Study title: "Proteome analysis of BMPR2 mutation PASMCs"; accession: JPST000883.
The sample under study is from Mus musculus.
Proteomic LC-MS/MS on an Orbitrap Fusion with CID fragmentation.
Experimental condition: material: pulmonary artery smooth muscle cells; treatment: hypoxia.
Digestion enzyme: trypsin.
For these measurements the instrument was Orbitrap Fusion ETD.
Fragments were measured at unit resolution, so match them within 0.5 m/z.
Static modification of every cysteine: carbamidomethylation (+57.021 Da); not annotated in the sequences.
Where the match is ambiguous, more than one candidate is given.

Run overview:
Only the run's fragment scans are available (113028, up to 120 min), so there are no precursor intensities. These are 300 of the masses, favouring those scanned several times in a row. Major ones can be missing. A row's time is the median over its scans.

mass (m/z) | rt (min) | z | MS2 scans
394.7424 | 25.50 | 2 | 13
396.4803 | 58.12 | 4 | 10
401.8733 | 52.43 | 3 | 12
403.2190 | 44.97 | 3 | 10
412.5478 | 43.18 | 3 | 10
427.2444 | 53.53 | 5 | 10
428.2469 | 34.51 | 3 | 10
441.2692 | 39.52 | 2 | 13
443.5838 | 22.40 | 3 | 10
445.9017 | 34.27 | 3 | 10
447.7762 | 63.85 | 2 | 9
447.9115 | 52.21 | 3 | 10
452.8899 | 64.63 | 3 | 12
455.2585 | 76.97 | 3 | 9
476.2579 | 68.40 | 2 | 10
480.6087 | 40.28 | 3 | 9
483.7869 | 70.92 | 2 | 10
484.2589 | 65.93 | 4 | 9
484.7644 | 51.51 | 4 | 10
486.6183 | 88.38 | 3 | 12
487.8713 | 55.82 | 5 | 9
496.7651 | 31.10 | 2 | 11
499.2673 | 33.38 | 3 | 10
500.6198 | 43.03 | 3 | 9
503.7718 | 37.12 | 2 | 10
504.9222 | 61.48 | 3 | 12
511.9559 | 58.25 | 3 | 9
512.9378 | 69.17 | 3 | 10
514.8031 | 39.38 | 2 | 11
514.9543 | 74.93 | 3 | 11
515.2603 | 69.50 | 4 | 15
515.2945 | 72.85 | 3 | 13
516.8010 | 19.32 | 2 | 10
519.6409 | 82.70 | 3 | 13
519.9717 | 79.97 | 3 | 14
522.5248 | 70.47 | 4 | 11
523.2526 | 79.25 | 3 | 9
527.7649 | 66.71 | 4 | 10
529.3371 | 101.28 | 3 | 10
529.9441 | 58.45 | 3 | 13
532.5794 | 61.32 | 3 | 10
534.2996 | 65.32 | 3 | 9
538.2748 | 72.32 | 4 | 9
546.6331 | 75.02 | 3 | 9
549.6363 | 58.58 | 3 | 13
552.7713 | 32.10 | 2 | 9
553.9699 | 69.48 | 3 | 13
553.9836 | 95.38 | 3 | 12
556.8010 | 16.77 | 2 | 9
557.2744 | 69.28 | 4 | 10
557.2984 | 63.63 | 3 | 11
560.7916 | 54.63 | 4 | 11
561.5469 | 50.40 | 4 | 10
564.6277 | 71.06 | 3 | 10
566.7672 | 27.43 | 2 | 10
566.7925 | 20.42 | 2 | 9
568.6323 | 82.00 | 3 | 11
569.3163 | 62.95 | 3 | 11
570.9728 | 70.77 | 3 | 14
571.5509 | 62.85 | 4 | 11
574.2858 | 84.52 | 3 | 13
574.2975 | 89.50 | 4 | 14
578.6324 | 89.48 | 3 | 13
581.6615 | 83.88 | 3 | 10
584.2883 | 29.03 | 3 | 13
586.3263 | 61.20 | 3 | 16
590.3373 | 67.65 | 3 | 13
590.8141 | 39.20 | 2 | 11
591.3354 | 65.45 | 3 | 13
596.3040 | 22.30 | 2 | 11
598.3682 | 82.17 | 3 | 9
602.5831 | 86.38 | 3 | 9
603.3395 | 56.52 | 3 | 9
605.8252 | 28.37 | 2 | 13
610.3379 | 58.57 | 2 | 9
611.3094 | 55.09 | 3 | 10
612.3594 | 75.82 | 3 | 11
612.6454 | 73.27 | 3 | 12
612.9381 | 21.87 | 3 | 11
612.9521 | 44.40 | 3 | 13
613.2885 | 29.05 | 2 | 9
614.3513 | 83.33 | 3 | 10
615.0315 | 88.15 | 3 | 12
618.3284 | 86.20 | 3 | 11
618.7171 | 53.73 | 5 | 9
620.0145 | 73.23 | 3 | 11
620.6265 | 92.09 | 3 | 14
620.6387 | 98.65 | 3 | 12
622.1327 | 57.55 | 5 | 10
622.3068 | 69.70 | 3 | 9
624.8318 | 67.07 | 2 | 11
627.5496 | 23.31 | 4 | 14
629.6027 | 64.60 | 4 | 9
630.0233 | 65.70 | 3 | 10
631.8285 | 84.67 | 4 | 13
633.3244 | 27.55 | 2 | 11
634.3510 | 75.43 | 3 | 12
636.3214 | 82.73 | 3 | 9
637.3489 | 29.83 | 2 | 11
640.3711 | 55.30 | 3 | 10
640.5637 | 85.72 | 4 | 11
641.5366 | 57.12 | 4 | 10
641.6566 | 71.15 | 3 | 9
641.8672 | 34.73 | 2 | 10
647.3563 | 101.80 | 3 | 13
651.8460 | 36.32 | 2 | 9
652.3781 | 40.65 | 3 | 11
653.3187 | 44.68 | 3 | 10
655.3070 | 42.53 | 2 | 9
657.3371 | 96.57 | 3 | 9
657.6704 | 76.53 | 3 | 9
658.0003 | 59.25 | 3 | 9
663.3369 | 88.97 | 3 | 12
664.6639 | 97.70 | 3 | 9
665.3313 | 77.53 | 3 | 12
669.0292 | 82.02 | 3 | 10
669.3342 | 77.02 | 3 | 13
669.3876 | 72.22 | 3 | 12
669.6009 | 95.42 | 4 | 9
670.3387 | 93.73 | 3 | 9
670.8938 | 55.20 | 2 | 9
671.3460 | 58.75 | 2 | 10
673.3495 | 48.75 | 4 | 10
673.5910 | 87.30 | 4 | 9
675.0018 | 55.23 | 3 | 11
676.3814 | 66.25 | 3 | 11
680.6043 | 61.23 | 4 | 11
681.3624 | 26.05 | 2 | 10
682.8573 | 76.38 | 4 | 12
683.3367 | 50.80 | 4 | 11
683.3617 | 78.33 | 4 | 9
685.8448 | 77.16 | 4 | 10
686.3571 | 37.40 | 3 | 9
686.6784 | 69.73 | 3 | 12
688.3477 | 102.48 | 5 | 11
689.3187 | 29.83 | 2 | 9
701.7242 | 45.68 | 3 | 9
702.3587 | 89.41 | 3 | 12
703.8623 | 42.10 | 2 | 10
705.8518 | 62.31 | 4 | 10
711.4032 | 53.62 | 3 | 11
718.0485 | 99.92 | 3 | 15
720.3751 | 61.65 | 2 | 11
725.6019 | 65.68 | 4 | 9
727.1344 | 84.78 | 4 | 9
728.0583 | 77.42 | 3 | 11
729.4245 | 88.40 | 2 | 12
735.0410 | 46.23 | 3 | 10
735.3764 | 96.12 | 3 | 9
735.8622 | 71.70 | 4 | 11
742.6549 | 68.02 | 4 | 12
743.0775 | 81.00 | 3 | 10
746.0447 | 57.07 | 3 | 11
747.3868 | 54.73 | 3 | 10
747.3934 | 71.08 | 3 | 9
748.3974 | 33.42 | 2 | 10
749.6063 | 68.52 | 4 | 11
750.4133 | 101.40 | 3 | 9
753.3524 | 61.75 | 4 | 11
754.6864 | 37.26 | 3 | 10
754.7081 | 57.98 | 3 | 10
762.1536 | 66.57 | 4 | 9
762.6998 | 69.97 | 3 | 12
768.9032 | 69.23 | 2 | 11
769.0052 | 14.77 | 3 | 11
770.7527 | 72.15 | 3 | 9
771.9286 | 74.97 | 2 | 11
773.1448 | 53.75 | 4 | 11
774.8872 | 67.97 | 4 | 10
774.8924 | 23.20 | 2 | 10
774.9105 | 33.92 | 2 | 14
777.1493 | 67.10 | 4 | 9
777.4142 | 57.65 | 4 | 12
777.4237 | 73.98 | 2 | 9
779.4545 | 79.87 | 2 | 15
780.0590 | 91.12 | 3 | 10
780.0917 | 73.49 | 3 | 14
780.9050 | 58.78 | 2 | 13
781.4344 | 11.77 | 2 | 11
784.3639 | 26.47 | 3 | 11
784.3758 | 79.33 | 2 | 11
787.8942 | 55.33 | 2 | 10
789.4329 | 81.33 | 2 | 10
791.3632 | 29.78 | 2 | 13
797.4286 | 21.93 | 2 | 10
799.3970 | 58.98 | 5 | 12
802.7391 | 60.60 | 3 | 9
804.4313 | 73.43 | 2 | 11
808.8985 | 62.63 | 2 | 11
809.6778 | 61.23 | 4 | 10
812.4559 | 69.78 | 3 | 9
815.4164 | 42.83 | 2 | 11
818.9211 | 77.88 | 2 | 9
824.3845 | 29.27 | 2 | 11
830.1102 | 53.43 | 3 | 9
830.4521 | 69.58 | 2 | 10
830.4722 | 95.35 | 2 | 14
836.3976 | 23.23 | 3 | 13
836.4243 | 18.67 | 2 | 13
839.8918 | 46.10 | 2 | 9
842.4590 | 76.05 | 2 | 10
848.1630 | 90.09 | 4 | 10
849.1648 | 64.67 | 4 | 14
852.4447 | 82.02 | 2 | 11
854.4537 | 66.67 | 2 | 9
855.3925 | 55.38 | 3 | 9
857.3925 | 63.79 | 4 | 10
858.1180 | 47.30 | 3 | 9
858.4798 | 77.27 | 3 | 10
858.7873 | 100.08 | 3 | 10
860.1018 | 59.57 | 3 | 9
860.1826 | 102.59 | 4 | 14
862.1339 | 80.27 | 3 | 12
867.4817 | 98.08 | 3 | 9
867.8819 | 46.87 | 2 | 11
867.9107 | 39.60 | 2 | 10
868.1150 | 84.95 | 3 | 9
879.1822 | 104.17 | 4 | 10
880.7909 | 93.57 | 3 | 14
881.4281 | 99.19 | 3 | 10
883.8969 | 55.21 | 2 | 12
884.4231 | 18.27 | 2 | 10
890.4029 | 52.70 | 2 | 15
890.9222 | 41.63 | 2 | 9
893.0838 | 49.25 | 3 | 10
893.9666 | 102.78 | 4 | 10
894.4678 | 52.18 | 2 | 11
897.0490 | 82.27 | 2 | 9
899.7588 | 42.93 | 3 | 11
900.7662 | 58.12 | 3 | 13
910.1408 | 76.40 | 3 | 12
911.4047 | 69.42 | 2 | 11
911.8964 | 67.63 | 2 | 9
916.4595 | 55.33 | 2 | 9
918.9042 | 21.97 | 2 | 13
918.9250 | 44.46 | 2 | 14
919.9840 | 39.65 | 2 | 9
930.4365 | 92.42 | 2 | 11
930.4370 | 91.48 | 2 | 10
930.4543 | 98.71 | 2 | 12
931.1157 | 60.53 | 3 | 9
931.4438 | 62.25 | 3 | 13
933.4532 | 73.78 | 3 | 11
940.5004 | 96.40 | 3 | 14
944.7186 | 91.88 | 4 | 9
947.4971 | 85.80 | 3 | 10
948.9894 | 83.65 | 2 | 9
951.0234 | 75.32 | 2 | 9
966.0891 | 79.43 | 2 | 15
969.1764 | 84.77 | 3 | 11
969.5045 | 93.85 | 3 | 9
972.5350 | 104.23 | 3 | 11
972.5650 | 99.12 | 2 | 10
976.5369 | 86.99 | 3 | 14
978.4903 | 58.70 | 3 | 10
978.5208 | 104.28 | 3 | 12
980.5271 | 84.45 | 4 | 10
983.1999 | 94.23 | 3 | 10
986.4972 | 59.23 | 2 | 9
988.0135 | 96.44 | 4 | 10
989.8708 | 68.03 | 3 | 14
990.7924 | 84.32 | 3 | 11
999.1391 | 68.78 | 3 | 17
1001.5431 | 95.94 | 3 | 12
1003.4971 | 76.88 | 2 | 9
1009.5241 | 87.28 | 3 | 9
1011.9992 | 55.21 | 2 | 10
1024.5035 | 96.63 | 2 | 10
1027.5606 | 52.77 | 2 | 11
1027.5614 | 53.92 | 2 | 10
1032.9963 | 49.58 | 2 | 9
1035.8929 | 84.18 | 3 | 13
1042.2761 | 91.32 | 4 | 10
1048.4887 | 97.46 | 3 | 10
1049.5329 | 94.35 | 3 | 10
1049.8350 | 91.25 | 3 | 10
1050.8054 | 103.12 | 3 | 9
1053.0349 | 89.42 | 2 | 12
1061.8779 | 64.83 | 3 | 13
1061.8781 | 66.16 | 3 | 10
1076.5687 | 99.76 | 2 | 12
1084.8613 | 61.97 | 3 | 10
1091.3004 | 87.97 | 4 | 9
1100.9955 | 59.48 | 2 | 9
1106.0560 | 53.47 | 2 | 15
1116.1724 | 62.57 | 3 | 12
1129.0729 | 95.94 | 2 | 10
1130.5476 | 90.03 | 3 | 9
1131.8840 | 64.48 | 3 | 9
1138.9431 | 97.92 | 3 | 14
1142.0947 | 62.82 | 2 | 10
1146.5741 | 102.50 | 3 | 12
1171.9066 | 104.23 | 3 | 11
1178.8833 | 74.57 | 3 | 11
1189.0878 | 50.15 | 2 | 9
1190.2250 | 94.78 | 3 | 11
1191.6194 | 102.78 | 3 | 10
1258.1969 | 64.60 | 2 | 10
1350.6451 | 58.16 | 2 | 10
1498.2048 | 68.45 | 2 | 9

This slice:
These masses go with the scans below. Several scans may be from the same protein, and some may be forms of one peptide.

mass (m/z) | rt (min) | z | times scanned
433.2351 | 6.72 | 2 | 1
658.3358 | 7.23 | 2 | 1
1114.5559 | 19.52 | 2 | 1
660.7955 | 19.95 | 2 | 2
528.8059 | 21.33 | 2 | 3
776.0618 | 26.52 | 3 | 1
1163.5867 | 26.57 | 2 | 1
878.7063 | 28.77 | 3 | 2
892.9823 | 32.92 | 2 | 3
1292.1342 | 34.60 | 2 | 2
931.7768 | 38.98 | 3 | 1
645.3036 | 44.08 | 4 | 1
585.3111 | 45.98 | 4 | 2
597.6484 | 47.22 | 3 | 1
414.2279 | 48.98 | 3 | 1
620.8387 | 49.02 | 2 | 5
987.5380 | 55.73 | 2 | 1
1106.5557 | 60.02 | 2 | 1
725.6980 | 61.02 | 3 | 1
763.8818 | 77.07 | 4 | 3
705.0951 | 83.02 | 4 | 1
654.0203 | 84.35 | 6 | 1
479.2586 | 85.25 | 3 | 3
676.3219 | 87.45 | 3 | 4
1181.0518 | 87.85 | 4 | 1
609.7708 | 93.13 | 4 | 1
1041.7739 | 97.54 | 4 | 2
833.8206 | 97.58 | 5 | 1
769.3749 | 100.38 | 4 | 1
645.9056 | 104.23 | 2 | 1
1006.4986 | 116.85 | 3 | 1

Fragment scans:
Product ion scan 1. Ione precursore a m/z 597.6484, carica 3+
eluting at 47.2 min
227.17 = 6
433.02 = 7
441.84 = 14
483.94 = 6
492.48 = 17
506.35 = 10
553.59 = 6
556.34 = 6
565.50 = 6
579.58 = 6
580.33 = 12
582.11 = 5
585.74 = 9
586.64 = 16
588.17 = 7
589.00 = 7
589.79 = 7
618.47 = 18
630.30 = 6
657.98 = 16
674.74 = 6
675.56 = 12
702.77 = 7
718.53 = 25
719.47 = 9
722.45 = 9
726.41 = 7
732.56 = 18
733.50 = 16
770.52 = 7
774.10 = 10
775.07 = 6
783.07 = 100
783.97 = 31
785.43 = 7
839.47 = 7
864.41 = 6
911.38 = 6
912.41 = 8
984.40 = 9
Candidates:
1) LLESLEEQEVKGFNR 90%
Source protein: Ankyrin repeat domain-containing protein 46 (Ankrd46, Q8BTZ5)
Annotated peaks: 618.47 y10++; 674.74 y11++; 718.53 y12++; 783.07 y13++; 839.47 y14++; 227.17 b2+; 556.34 b5+; 585.74 b10++; 774.10 y13-H2O++

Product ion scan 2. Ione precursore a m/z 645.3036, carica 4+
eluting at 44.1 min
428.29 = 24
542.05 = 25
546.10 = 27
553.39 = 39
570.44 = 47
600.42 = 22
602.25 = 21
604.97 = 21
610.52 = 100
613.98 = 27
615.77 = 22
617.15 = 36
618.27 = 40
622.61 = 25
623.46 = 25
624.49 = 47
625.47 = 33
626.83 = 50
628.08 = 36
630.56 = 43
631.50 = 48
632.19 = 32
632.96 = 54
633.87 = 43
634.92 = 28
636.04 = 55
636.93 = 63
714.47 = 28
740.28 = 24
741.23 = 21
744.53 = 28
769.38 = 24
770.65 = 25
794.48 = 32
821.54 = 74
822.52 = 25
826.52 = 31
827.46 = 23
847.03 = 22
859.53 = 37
Candidates:
1) LAALALASSENSSTPEECEEVNEK 90%
Source protein: Nucleolar protein 56 (Nop56, Q9D6Z1)
Annotated peaks: 618.27 y5+; 769.38 y13++; 826.52 y14++; 553.39 b6+; 624.49 b7+

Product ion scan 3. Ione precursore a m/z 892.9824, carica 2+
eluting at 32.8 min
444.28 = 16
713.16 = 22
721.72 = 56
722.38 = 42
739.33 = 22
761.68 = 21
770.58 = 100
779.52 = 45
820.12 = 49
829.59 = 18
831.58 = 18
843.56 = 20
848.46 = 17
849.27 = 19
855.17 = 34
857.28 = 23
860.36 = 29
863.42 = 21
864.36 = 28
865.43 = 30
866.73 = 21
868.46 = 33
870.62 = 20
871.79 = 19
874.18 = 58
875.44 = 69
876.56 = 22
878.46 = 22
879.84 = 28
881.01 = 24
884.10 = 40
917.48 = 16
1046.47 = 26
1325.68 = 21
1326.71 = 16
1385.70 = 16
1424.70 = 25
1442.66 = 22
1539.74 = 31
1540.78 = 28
Candidates:
1) VKDGPGGKEATWVVDVK 99%
Source protein: Sterol carrier protein 2 (Scp2, P32020)
Annotated peaks: 917.48 y8+; 1046.47 y9+; 1385.70 y13+; 1442.66 y14+; 721.72 y14++; 779.52 y15++; 843.56 y16++; 739.33 b8+; 868.46 b9+; 1325.68 b13+; 1424.70 b14+; 1539.74 b15+; 820.12 b16++; 770.58 b15++ or y15-H2O++; 884.10 p-H2O++; 1326.71 b13+ 13C; 1540.78 b15+ 13C

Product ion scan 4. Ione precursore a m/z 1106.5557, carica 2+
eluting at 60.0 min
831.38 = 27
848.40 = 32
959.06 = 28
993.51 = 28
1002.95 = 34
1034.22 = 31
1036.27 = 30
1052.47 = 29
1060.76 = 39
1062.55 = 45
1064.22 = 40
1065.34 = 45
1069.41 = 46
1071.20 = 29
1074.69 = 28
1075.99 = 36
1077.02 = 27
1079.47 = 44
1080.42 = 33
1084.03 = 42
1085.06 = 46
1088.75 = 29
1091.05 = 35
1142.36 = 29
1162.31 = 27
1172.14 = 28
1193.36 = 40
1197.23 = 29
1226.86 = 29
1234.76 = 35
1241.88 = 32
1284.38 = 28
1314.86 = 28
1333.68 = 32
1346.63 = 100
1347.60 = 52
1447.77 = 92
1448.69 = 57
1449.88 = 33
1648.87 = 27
Candidates:
1) CYQITVTPVFATGPGGSESLK 60%
Source protein: Interleukin-6 receptor subunit beta (Il6st, Q00560), if the peptide is right
Annotated peaks: 831.38 y9+; 1346.63 y14+; 1447.77 y15+; 1062.55 b9+; 848.40 b7-H2O+; 1347.60 y14+ 13C; 1448.69 y15+ 13C

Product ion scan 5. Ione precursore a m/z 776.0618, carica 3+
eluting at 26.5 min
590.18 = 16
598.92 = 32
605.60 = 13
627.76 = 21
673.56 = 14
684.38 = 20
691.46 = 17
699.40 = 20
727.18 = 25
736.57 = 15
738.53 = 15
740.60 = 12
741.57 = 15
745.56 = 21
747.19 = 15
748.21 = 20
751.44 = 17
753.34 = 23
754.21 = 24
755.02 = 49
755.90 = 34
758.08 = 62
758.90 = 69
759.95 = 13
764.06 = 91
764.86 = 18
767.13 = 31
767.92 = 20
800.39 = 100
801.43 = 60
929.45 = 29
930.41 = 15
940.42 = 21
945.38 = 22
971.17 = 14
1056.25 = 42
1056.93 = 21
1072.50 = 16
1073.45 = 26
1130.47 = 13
Candidates:
1) SQGDASKVTAQGPGLEPSGNIANK 90%
Source protein: Filamin-A (Flna, Q8BTM8)
Annotated peaks: 800.39 y8+; 929.45 y9+; 598.92 y12++; 627.76 y13++; 691.46 y14++; 727.18 y15++; 1056.25 y22++; 747.19 y23+++; 945.38 b10+; 1073.45 b11+; 1130.47 b12+; 699.40 b15++; 764.06 b16++; 755.02 b16-H2O++; 801.43 y8+ 13C; 930.41 y9+ 13C

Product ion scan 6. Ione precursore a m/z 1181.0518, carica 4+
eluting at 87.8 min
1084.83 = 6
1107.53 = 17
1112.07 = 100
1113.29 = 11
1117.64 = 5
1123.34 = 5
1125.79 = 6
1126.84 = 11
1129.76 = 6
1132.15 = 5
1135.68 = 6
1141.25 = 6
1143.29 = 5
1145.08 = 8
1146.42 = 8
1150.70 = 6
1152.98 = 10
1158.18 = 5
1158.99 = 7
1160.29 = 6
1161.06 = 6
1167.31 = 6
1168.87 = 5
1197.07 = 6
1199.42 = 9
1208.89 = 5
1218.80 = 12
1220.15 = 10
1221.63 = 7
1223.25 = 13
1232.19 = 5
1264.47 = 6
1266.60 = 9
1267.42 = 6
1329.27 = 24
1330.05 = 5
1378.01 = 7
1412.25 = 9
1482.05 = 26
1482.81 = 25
Candidates: no confident match

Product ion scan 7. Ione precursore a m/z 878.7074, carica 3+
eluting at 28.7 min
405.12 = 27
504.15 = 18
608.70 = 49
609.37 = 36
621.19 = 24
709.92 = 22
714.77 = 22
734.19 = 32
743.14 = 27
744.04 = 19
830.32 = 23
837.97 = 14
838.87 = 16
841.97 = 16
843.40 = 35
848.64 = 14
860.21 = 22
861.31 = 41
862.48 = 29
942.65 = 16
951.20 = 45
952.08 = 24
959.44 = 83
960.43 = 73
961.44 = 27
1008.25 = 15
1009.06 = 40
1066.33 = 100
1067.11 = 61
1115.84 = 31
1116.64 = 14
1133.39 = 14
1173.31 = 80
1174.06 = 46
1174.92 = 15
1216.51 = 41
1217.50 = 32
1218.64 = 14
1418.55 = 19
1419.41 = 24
Candidates:
1) CEDVDDCKQGPNPCPQLCVNTK 99%
Source protein: Thrombomodulin (Thbd, P15306)
Annotated peaks: 621.19 y5+; 959.44 y8+; 1216.51 y10+; 608.70 y10++; 714.77 y12++; 743.14 y13++; 1008.25 y17++; 1066.33 y18++; 1115.84 y19++; 1173.31 y20++; 405.12 b3+; 504.15 b4+; 1418.55 b12+; 709.92 b12++; 1133.39 b9-NH3+; 734.19 b6+ or y6+; 951.20 y16++ or b16++; 1217.50 y10+ 13C

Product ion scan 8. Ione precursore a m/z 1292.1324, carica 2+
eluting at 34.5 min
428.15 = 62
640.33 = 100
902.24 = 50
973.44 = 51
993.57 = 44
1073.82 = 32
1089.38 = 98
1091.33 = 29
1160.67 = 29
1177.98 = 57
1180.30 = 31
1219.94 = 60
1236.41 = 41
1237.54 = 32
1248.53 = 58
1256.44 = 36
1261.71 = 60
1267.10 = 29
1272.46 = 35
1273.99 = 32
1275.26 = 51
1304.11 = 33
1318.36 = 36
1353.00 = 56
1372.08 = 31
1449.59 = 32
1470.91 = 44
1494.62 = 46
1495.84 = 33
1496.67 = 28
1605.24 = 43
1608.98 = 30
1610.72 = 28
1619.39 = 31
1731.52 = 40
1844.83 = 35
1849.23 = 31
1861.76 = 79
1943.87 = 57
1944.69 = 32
Candidates:
1) KTHIQDNHDGTYTVAYVPDVPGR 90%
Source protein: Filamin-A (Flna, Q8BTM8)
Annotated peaks: 428.15 y4+; 640.33 y6+; 902.24 y8+; 973.44 y9+; 1494.62 y14+; 1177.98 y21++; 1089.38 b9+; 1610.72 b14+; 1844.83 b16+; 1943.87 b17+; 1944.69 b17+ 13C

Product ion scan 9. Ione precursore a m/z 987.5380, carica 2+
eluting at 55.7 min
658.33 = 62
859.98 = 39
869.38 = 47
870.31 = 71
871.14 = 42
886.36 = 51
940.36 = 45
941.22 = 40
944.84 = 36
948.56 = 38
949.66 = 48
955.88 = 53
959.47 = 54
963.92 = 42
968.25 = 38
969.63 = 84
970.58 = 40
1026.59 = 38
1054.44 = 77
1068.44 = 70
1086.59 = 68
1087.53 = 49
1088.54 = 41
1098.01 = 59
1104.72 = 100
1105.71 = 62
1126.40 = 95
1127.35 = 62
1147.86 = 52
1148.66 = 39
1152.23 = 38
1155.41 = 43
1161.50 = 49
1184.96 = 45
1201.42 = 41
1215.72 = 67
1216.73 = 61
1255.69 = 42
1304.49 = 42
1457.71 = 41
Candidates:
1) FAANINKESIIDVEGVVR 90%
Source protein: Aspartate--tRNA ligase, cytoplasmic (Dars1, Q922B2)
Annotated peaks: 658.33 y6+; 886.36 y8+; 1086.59 y10+; 1215.72 y11+; 1457.71 y13+; 1087.53 y10+ 13C; 1216.73 y11+ 13C

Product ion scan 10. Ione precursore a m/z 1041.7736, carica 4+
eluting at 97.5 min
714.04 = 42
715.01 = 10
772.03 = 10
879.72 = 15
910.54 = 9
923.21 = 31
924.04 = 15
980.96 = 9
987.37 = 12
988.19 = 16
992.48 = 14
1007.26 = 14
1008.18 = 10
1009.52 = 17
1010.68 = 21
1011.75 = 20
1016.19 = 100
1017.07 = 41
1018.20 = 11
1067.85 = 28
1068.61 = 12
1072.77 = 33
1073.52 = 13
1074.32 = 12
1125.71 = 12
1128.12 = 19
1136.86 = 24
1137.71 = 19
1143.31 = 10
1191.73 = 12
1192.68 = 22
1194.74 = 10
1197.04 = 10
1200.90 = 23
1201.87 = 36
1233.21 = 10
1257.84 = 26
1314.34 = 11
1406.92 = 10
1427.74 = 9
Candidates:
1) QNLLQAAGNVGQASGELLQQIGESDTDPHFQDVLMQLAK 90%
Source protein: Talin-1 (Tln1, P26039)
Annotated peaks: 1192.68 y10+; 714.04 y12++; 879.72 y15++; 923.21 y16++; 1016.19 y18++; 1072.77 y19++; 1200.90 y21++; 1406.92 y25++; 910.54 b9+; 1009.52 b10+; 1194.74 b12+; 1067.85 b21++; 992.48 b10-NH3+; 1136.86 y20++ or y32-H2O+++

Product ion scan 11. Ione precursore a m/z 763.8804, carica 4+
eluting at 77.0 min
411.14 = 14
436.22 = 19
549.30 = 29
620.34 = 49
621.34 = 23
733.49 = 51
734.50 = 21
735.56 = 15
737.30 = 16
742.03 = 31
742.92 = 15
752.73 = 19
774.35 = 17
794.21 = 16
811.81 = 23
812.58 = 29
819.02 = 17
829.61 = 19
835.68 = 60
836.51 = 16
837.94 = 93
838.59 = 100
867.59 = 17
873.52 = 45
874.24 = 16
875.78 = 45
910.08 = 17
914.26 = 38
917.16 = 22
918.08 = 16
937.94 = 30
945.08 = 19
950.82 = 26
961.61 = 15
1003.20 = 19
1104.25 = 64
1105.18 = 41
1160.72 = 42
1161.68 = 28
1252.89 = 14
Candidates:
1) GSVLPNSDKKADCTITMADSDLLALMTGK 90%
Source protein: Sterol carrier protein 2 (Scp2, P32020)
Annotated peaks: 436.22 y4+; 549.30 y5+; 620.34 y6+; 733.49 y7+; 961.61 y9+; 737.30 b14++; 910.08 b17++; 1003.20 b19++; 1104.25 b21++; 1160.72 b22++; 774.35 b22+++; 811.81 b23+++; 1252.89 b24++; 873.52 b25+++; 917.16 b26+++; 950.82 b27+++; 794.21 b15++ or y22-H2O+++; 835.68 b24+++ or b16-H2O++; 621.34 y6+ 13C; 734.50 y7+ 13C

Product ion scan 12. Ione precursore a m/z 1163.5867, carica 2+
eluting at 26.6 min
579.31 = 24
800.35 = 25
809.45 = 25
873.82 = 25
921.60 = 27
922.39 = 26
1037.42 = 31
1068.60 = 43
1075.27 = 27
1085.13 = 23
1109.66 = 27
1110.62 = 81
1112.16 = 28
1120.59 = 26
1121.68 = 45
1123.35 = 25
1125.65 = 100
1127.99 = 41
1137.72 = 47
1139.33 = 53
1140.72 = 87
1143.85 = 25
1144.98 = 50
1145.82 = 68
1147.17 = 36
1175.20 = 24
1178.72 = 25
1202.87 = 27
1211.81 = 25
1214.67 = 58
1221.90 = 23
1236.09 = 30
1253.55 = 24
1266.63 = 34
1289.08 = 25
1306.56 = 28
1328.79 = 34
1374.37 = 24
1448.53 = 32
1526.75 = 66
Candidates:
1) SQGDASKVTAQGPGLEPSGNIANK 60%
Source protein: Filamin-A (Flna, Q8BTM8), if the peptide is right
Annotated peaks: 800.35 y8+; 1253.55 y13+; 1526.75 b16+; 1178.72 y12-H2O+; 1266.63 b14-H2O+

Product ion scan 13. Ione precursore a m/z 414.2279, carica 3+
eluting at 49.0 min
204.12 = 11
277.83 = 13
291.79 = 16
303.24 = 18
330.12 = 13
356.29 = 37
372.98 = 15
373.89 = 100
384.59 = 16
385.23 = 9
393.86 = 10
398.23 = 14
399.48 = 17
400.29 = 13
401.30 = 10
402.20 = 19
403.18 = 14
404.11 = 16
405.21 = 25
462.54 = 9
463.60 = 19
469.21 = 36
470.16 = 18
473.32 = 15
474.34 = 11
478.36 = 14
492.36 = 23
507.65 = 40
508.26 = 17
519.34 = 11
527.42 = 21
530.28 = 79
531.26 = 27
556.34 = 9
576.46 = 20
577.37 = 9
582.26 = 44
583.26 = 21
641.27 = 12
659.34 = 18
Candidates:
1) AWGPGLEGGIVGK 99%
Source protein: Filamin-A (Flna, Q8BTM8)
Annotated peaks: 204.12 y2+; 303.24 y3+; 473.32 y5+; 530.28 y6+; 659.34 y7+; 330.12 y7++; 492.36 y11++; 469.21 b5+; 582.26 b6+; 291.79 b6++; 356.29 b7++; 384.59 b8++; 519.34 b11++; 398.23 y4-H2O+; 531.26 y6+ 13C; 583.26 b6+ 13C

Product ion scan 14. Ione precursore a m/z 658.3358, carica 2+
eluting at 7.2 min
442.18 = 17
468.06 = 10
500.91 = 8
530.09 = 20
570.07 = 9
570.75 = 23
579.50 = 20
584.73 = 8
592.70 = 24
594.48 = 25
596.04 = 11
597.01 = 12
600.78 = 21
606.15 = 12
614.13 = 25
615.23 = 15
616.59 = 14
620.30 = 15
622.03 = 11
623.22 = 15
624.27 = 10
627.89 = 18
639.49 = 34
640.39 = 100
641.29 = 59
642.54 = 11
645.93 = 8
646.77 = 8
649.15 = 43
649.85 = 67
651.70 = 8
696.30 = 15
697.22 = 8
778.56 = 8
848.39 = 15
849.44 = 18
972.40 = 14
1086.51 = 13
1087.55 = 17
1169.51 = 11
Candidates:
1) TKNFESGKNYK 90%
Source protein: Synaptosomal-associated protein 23 (Snap23, O09044)
Annotated peaks: 696.30 y6+; 972.40 y8+; 1086.51 y9+; 620.30 b5+; 1169.51 b10+; 649.15 p-H2O++; 697.22 y6+ 13C

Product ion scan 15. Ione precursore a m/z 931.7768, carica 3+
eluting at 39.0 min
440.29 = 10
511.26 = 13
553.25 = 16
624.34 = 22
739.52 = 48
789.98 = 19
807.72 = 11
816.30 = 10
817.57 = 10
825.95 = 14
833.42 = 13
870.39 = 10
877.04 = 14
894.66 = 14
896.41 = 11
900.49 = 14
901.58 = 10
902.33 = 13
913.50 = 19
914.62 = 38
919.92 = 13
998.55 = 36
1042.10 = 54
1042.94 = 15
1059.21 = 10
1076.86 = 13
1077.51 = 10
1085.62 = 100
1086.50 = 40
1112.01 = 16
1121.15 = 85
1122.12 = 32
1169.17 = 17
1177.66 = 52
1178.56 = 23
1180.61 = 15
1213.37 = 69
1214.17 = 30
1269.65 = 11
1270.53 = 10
Against scan 2, this peptide measures about 215.12 Da heavier. The peaks in common include scan 2's b6+ and b7+. Moved by the same mass, divided by the ion's charge: scan 2's y13++ to 877.04 (y15++ here).
Candidates:
1) LAALALASSENSSTPEECEEVNEKSK 90%
Source protein: Nucleolar protein 56 (Nop56, Q9D6Z1)
Annotated peaks: 739.52 y12++; 789.98 y13++; 877.04 y15++; 998.55 y17++; 1042.10 y18++; 1085.62 y19++; 1121.15 y20++; 1177.66 y21++; 1213.37 y22++; 1269.65 y23++; 870.39 y24+++; 440.29 b5+; 553.25 b6+; 624.34 b7+; 816.30 y7-NH3+; 1112.01 y20-H2O++; 833.42 y7+ or y14++

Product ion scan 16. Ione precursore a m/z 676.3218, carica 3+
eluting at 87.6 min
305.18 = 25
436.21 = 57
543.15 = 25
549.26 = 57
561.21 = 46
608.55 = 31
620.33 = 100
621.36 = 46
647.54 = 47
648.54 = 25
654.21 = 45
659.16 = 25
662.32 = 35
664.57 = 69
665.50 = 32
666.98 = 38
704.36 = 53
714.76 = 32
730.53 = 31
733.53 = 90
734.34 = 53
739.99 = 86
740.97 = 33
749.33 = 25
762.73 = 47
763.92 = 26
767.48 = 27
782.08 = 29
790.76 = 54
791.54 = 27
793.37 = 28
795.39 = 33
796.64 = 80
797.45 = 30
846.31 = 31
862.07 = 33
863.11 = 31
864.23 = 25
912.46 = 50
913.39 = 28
Relative to scan 11, this peptide measures about 1025.55 Da lighter. Shared peaks include scan 11's y4+, y5+, y6+ and y7+. Shifted by that mass, divided by the ion's charge: scan 11's b24++ to 739.99 (b14++ here).
Candidates:
1) ADCTITMADSDLLALMTGK 99%
Source protein: Sterol carrier protein 2 (Scp2, P32020)
Annotated peaks: 305.18 y3+; 436.21 y4+; 549.26 y5+; 620.33 y6+; 733.53 y7+; 790.76 y15++; 561.21 b5+; 662.32 b6+; 793.37 b7+; 704.36 b13++; 739.99 b14++; 796.64 b15++; 862.07 b16++; 912.46 b17++; 543.15 b5-H2O+; 846.31 b8-H2O+ or y8+; 621.36 y6+ 13C; 734.34 y7+ 13C

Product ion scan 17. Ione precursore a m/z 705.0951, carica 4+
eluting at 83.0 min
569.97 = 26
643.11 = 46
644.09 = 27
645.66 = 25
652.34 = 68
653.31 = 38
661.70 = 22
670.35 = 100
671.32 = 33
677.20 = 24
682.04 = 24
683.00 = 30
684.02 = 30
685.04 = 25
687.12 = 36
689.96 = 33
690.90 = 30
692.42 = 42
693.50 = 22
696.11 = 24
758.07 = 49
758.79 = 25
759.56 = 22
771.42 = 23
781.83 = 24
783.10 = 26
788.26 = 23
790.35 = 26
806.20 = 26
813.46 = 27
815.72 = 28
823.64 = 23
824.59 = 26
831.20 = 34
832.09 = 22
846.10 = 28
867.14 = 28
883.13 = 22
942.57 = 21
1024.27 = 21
Candidates:
1) YTPCGAGSYTIMVLFADQATPTSPIR 60%
Source protein: Filamin-A (Flna, Q8BTM8), if the peptide is right
Annotated peaks: 670.35 y6+; 771.42 y7+; 758.79 y14++; 758.07 b14++; 831.20 b15++; 867.14 b16++; 1024.27 b19++; 692.42 b13-H2O++; 671.32 y6+ 13C

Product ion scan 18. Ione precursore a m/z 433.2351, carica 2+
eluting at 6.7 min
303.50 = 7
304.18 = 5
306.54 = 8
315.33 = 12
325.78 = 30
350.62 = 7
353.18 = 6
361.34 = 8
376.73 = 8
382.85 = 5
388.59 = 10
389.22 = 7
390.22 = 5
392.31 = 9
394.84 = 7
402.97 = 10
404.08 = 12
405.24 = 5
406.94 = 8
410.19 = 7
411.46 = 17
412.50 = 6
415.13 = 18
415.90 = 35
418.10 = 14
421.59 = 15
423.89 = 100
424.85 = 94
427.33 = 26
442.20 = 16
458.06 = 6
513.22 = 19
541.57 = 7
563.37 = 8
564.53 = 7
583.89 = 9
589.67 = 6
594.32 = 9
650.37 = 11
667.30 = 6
Candidates:
1) TNHAAVPR 98%
Source protein: Interleukin-6 receptor subunit beta (Il6st, Q00560)
Annotated peaks: 442.20 y4+; 513.22 y5+; 650.37 y6+; 325.78 y6++; 594.32 b6+

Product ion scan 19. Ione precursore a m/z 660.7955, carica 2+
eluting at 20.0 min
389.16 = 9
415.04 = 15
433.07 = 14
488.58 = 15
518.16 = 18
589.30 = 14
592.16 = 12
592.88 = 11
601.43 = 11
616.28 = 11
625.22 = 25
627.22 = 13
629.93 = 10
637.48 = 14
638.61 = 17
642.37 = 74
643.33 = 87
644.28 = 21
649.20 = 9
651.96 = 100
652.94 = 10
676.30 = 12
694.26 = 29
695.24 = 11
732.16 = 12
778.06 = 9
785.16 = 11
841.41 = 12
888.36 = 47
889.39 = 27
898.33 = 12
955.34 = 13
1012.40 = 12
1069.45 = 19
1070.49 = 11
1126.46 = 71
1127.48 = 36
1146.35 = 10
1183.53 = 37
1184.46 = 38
Candidates:
1) HGGGGGGFGGGGFGSR 99%
Source protein: Keratin, type II cytoskeletal 2 epidermal (KRT2, P35908, Homo sapiens) (or a close relative), a common contaminant
Annotated peaks: 694.26 y8+; 841.41 y9+; 898.33 y10+; 955.34 y11+; 1012.40 y12+; 1069.45 y13+; 1126.46 y14+; 1183.53 y15+; 592.16 y15++; 627.22 b8+; 1146.35 b15+; 676.30 y8-H2O+; 651.96 p-H2O++; 695.24 y8+ 13C; 1070.49 y13+ 13C; 1127.48 y14+ 13C

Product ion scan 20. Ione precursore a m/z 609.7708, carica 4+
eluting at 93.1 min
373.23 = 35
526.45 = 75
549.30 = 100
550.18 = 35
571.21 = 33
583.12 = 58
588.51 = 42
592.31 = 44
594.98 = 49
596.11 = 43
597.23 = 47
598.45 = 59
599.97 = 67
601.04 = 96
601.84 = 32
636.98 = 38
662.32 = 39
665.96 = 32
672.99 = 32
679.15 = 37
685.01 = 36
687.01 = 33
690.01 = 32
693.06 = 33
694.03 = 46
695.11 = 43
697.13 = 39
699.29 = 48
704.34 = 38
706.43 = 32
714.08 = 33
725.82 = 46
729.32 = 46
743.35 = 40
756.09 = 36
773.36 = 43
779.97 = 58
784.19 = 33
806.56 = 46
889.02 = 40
Candidates:
1) GGSGGGGSISGGGYGSGGGSGGRYGSGGGSK at M+1 60%
Source protein: Keratin, type II cytoskeletal 2 epidermal (KRT2, P35908, Homo sapiens) (or a close relative), a common contaminant, if the peptide is right
Annotated peaks: 549.30 y7+; 693.06 y17++; 373.23 b6+; 598.45 b16++; 756.09 b21++; 550.18 y7+ 13C

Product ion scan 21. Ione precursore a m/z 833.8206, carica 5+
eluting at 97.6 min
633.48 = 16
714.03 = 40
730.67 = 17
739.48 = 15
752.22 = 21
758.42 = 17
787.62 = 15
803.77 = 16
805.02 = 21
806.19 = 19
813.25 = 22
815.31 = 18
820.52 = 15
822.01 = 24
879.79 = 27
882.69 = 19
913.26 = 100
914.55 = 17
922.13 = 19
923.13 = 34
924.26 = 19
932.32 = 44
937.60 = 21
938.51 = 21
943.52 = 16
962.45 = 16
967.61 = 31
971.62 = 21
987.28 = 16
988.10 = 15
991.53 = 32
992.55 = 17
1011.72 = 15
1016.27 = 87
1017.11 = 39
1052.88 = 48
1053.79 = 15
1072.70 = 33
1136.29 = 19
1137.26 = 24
Candidates:
1) QNLLQAAGNVGQASGELLQQIGESDTDPHFQDVLMQLAK at M+1 85%
Source protein: Talin-1 (Tln1, P26039)
Annotated peaks: 714.03 y12++; 822.01 y14++; 923.13 y16++; 1016.27 y18++; 1072.70 y19++; 1052.88 y29+++; 739.48 b7+

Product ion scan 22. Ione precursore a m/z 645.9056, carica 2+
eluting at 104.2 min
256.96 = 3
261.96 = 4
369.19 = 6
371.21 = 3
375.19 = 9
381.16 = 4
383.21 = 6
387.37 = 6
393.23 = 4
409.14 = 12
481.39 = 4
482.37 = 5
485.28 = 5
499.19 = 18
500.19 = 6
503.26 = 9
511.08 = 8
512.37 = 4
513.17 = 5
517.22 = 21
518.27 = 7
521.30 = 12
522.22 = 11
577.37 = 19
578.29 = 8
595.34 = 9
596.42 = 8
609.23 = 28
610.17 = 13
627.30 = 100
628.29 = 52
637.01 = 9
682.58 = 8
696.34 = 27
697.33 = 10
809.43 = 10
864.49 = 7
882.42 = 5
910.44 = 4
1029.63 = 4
Candidates:
1) [Myristoyl]-GLTISSLFSR 85%
Source protein: ADP-ribosylation factor 4 (Arf4, P61750)
Annotated peaks: 261.96 y2+; 409.14 y3+; 522.22 y4+; 609.23 y5+; 696.34 y6+; 809.43 y7+; 910.44 y8+; 512.37 y9++; 381.16 b2+; 482.37 b3+; 595.34 b4+; 882.42 b7+; 1029.63 b8+; 503.26 y9-H2O++; 577.37 b4-H2O+; 864.49 b7-H2O+; 637.01 p-H2O++; 578.29 b4-H2O+ 13C; 610.17 y5+ 13C; 697.33 y6+ 13C

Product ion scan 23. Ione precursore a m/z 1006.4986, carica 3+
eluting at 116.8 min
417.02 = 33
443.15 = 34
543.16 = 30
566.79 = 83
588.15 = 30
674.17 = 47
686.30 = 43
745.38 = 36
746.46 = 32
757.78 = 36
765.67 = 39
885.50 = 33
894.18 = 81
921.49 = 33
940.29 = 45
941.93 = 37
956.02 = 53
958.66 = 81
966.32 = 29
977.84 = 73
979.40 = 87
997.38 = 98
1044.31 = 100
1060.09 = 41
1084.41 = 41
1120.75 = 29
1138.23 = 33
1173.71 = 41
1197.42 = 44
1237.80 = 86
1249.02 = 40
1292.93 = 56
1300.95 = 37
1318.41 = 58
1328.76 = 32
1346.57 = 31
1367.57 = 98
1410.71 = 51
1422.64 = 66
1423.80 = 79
Candidates:
1) TGTTVYRQFWIFDVQNPDDVAKNSSK at M+1 45%
Source protein: Platelet glycoprotein 4 (Cd36, Q08857), if the peptide is right
Annotated peaks: 588.15 y11++; 1197.42 y20++; 1328.76 y22++; 979.40 b16++

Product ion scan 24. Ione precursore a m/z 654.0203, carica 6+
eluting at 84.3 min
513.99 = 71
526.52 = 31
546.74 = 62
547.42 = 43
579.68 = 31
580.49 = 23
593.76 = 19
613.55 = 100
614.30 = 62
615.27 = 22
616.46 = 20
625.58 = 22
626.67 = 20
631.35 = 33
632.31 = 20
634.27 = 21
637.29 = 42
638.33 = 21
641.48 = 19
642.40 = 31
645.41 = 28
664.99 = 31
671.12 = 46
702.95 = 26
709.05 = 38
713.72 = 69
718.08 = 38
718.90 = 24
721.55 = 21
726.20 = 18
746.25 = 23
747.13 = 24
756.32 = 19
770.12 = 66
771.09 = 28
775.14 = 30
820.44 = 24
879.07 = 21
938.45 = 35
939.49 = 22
Candidates:
1) VGSAADIPINISETDLSLLTATVVPPSGREEPCLLKR 90%
Source protein: Filamin-A (Flna, Q8BTM8)
Annotated peaks: 721.55 y12++; 746.25 y20+++; 938.45 b10+; 939.49 b10+ 13C

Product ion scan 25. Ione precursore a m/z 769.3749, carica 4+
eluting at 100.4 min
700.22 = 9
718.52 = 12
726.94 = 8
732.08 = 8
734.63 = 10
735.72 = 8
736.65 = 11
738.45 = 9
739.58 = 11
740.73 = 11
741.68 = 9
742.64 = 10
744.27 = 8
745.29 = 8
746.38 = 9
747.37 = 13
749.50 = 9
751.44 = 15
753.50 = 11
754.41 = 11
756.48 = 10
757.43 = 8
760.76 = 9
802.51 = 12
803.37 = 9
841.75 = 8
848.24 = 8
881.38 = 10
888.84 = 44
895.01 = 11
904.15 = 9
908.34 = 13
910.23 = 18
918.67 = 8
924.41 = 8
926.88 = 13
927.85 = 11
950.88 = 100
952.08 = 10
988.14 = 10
Candidates:
1) FVPSSLSWYGAYLVNAYPLDMSQYFR 60%
Source protein: Carnitine O-palmitoyltransferase 2, mitochondrial (Cpt2, P52825), if the peptide is right
Annotated peaks: 802.51 y13++; 718.52 b7+; 736.65 b13++; 950.88 b17-H2O++

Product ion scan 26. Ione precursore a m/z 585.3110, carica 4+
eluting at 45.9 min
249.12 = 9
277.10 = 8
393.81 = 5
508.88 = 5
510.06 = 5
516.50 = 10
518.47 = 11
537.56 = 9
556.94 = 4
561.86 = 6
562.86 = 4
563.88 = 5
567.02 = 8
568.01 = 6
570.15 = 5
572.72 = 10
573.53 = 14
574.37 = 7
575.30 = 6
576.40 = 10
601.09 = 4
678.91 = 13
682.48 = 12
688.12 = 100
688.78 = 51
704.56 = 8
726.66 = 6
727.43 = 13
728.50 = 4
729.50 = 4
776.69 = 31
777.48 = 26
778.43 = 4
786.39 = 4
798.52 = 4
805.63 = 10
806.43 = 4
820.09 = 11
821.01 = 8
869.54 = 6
Candidates:
1) YIPVQQGPVGVNVTYGGDHIPK 90%
Source protein: Filamin-A (Flna, Q8BTM8)
Annotated peaks: 678.91 y13++; 776.69 y15++; 518.47 y15+++; 805.63 y16++; 537.56 y16+++; 688.12 y20+++; 277.10 b2+; 729.50 b6+; 786.39 b7+; 249.12 a2+

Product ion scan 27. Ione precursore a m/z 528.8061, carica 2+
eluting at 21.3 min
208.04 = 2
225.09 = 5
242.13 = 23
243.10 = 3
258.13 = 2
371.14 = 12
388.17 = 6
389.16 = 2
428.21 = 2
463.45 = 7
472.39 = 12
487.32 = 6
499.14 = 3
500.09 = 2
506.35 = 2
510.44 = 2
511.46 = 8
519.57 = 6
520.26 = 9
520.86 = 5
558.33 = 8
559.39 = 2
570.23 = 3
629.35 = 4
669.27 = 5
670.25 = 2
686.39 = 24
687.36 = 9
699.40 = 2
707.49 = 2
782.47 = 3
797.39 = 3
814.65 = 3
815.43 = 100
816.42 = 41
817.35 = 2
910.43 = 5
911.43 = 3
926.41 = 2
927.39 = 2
Candidates:
1) IQEGAAVLQK 99%
Source protein: ADP-ribosylation factor 4 (Arf4, P61750)
Annotated peaks: 388.17 y3+; 487.32 y4+; 558.33 y5+; 629.35 y6+; 686.39 y7+; 815.43 y8+; 472.39 y9++; 242.13 b2+; 371.14 b3+; 428.21 b4+; 499.14 b5+; 570.23 b6+; 782.47 b8+; 910.43 b9+; 258.13 y2-NH3+; 797.39 y8-H2O+; 926.41 y9-NH3+; 225.09 b2-NH3+; 389.16 y3+ 13C; 559.39 y5+ 13C; 687.36 y7+ 13C; 816.42 y8+ 13C; 911.43 b9+ 13C; 927.39 y9-NH3+ 13C

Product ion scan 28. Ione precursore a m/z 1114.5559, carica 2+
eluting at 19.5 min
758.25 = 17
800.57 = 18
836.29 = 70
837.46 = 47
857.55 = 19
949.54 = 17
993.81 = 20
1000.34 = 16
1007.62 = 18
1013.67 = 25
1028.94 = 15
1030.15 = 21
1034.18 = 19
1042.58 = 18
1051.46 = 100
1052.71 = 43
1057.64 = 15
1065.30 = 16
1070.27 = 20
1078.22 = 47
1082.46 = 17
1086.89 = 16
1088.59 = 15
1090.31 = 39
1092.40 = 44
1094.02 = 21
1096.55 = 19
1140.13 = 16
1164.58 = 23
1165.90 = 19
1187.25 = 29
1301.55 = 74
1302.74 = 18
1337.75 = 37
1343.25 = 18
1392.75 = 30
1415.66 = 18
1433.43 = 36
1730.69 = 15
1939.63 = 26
Candidates:
1) LKQQQVSDHISQPYGSEQR 90%
Source protein: Interleukin-6 receptor subunit beta (Il6st, Q00560)
Annotated peaks: 836.29 y7+; 1051.46 y9+; 1164.58 y10+; 1301.55 y11+; 1730.69 y15+; 1392.75 b12+; 837.46 y7+ 13C; 1302.74 y11+ 13C

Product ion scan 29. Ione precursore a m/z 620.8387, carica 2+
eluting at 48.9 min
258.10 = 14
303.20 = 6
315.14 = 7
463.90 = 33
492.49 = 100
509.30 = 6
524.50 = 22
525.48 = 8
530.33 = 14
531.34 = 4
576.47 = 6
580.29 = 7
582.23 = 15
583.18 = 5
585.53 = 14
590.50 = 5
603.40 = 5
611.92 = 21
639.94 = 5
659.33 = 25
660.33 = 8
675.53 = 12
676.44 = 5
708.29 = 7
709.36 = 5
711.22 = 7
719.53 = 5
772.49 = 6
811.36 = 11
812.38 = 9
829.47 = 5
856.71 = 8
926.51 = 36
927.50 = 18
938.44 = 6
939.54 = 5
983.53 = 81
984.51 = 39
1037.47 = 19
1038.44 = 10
The same neutral mass as scan 13, at another charge and at about the same time. Recurring here: scan 13's b6+, y3+, y6+, y7+ and y11++.
Candidates:
1) AWGPGLEGGIVGK 99%
Source protein: Filamin-A (Flna, Q8BTM8)
Annotated peaks: 303.20 y3+; 530.33 y6+; 659.33 y7+; 772.49 y8+; 829.47 y9+; 926.51 y10+; 463.90 y10++; 983.53 y11+; 492.49 y11++; 585.53 y12++; 258.10 b2+; 315.14 b3+; 582.23 b6+; 711.22 b7+; 938.44 b10+; 1037.47 b11+; 811.36 y9-H2O+; 611.92 p-H2O++; 531.34 y6+ 13C; 583.18 b6+ 13C; 660.33 y7+ 13C; 927.50 y10+ 13C; 939.54 b10+ 13C; 984.51 y11+ 13C; 1038.44 b11+ 13C

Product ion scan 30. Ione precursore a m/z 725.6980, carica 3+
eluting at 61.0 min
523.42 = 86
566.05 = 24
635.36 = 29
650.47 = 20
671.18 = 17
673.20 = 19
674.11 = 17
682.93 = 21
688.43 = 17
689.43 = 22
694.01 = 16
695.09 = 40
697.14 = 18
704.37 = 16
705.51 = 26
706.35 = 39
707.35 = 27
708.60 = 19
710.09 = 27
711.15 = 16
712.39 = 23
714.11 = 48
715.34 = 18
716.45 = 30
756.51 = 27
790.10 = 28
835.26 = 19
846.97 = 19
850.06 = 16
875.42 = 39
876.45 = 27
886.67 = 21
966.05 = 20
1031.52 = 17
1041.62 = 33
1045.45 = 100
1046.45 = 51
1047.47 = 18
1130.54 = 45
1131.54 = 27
Candidates:
1) TKDASTWIQVPLEDTMSPR 90%
Source protein: Interleukin-6 receptor subunit beta (Il6st, Q00560)
Annotated peaks: 706.35 y6+; 835.26 y7+; 1045.45 y9+; 523.42 y9++; 1031.52 b9+; 1130.54 b10+; 566.05 b10++; 671.18 b12++; 1046.45 y9+ 13C; 1131.54 b10+ 13C

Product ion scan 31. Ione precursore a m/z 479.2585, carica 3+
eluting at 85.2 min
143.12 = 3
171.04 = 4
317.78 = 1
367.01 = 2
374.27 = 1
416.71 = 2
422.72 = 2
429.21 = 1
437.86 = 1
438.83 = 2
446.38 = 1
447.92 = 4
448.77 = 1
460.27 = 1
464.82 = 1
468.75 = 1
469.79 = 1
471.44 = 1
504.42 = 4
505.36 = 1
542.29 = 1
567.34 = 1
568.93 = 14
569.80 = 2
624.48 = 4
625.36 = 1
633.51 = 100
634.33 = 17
Candidates:
1) IGEGYLYPNPGKK 90%
Source protein: Gap junction beta-5 protein (Gjb5, Q02739)
Annotated peaks: 568.93 y10++; 633.51 y11++; 422.72 y11+++; 171.04 b2+; 504.42 b9++; 624.48 y11-H2O++; 143.12 a2+

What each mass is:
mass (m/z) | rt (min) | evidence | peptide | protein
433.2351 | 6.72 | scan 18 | TNHAAVPR | Il6st
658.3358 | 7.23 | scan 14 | TKNFESGKNYK | Snap23
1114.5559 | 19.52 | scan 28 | LKQQQVSDHISQPYGSEQR | Il6st
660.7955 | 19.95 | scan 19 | HGGGGGGFGGGGFGSR | KRT2 of Homo sapiens (or a close relative), a contaminant
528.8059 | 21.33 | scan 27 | IQEGAAVLQK | Arf4
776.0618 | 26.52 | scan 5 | SQGDASKVTAQGPGLEPSGNIANK | Flna
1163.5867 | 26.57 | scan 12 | SQGDASKVTAQGPGLEPSGNIANK (uncertain) | Flna, if the peptide is right
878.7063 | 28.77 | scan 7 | CEDVDDCKQGPNPCPQLCVNTK | Thbd
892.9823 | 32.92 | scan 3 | VKDGPGGKEATWVVDVK | Scp2
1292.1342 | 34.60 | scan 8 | KTHIQDNHDGTYTVAYVPDVPGR | Flna
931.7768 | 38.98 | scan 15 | LAALALASSENSSTPEECEEVNEKSK | Nop56
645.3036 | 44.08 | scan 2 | LAALALASSENSSTPEECEEVNEK | Nop56
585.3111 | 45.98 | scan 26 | YIPVQQGPVGVNVTYGGDHIPK | Flna
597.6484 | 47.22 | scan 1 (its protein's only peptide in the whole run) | LLESLEEQEVKGFNR | Ankrd46 (rests on one peptide)
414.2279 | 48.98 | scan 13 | AWGPGLEGGIVGK | Flna
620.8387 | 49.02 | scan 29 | AWGPGLEGGIVGK | Flna
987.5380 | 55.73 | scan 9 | FAANINKESIIDVEGVVR | Dars1
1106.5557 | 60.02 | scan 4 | CYQITVTPVFATGPGGSESLK (uncertain) | Il6st, if the peptide is right
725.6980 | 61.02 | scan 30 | TKDASTWIQVPLEDTMSPR | Il6st
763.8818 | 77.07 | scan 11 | GSVLPNSDKKADCTITMADSDLLALMTGK | Scp2
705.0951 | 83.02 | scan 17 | YTPCGAGSYTIMVLFADQATPTSPIR (uncertain) | Flna, if the peptide is right
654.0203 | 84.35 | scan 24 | VGSAADIPINISETDLSLLTATVVPPSGREEPCLLKR | Flna
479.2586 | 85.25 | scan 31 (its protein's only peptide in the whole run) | IGEGYLYPNPGKK | Gjb5 (rests on one peptide)
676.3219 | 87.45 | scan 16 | ADCTITMADSDLLALMTGK | Scp2
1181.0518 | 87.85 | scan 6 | unknown | -
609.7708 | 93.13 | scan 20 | GGSGGGGSISGGGYGSGGGSGGRYGSGGGSK at M+1 (uncertain) | KRT2 of Homo sapiens (or a close relative), a contaminant, if the peptide is right
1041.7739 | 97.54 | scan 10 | QNLLQAAGNVGQASGELLQQIGESDTDPHFQDVLMQLAK | Tln1
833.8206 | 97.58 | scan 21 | QNLLQAAGNVGQASGELLQQIGESDTDPHFQDVLMQLAK at M+1 | Tln1
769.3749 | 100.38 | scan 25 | FVPSSLSWYGAYLVNAYPLDMSQYFR (uncertain) | Cpt2, if the peptide is right
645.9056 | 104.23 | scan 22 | [Myristoyl]-GLTISSLFSR | Arf4
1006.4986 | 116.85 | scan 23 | TGTTVYRQFWIFDVQNPDDVAKNSSK at M+1 (only a guess) | Cd36, if the peptide is right

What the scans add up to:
- Scans 2 and 15: 2 peptides of Nucleolar protein 56 (Nop56, Q9D6Z1). These scans cover residues 454-479 of its 580 residues.
- Scans 3, 11 and 16: 3 peptides of Sterol carrier protein 2 (Scp2, P32020). These scans cover residues 463-479 and 483-511 of its 547 residues.
- Scans 5, 8, 13, 24, 26 and 29: 5 peptides of Filamin-A (Flna, Q8BTM8). These scans cover residues 377-400, 581-593, 937-958, 1593-1615 and 1965-2001 of its 2647 residues. Scans 12 and 17 may belong here too.
- Scans 18, 28 and 30: 3 peptides of Interleukin-6 receptor subunit beta (Il6st, Q00560). These scans cover residues 69-76, 261-279 and 846-864 of its 917 residues. Scan 4 may belong here too.
- Scans 22 and 27: 2 peptides of ADP-ribosylation factor 4 (Arf4, P61750). These scans cover residues 2-11 and 100-109 of its 180 residues.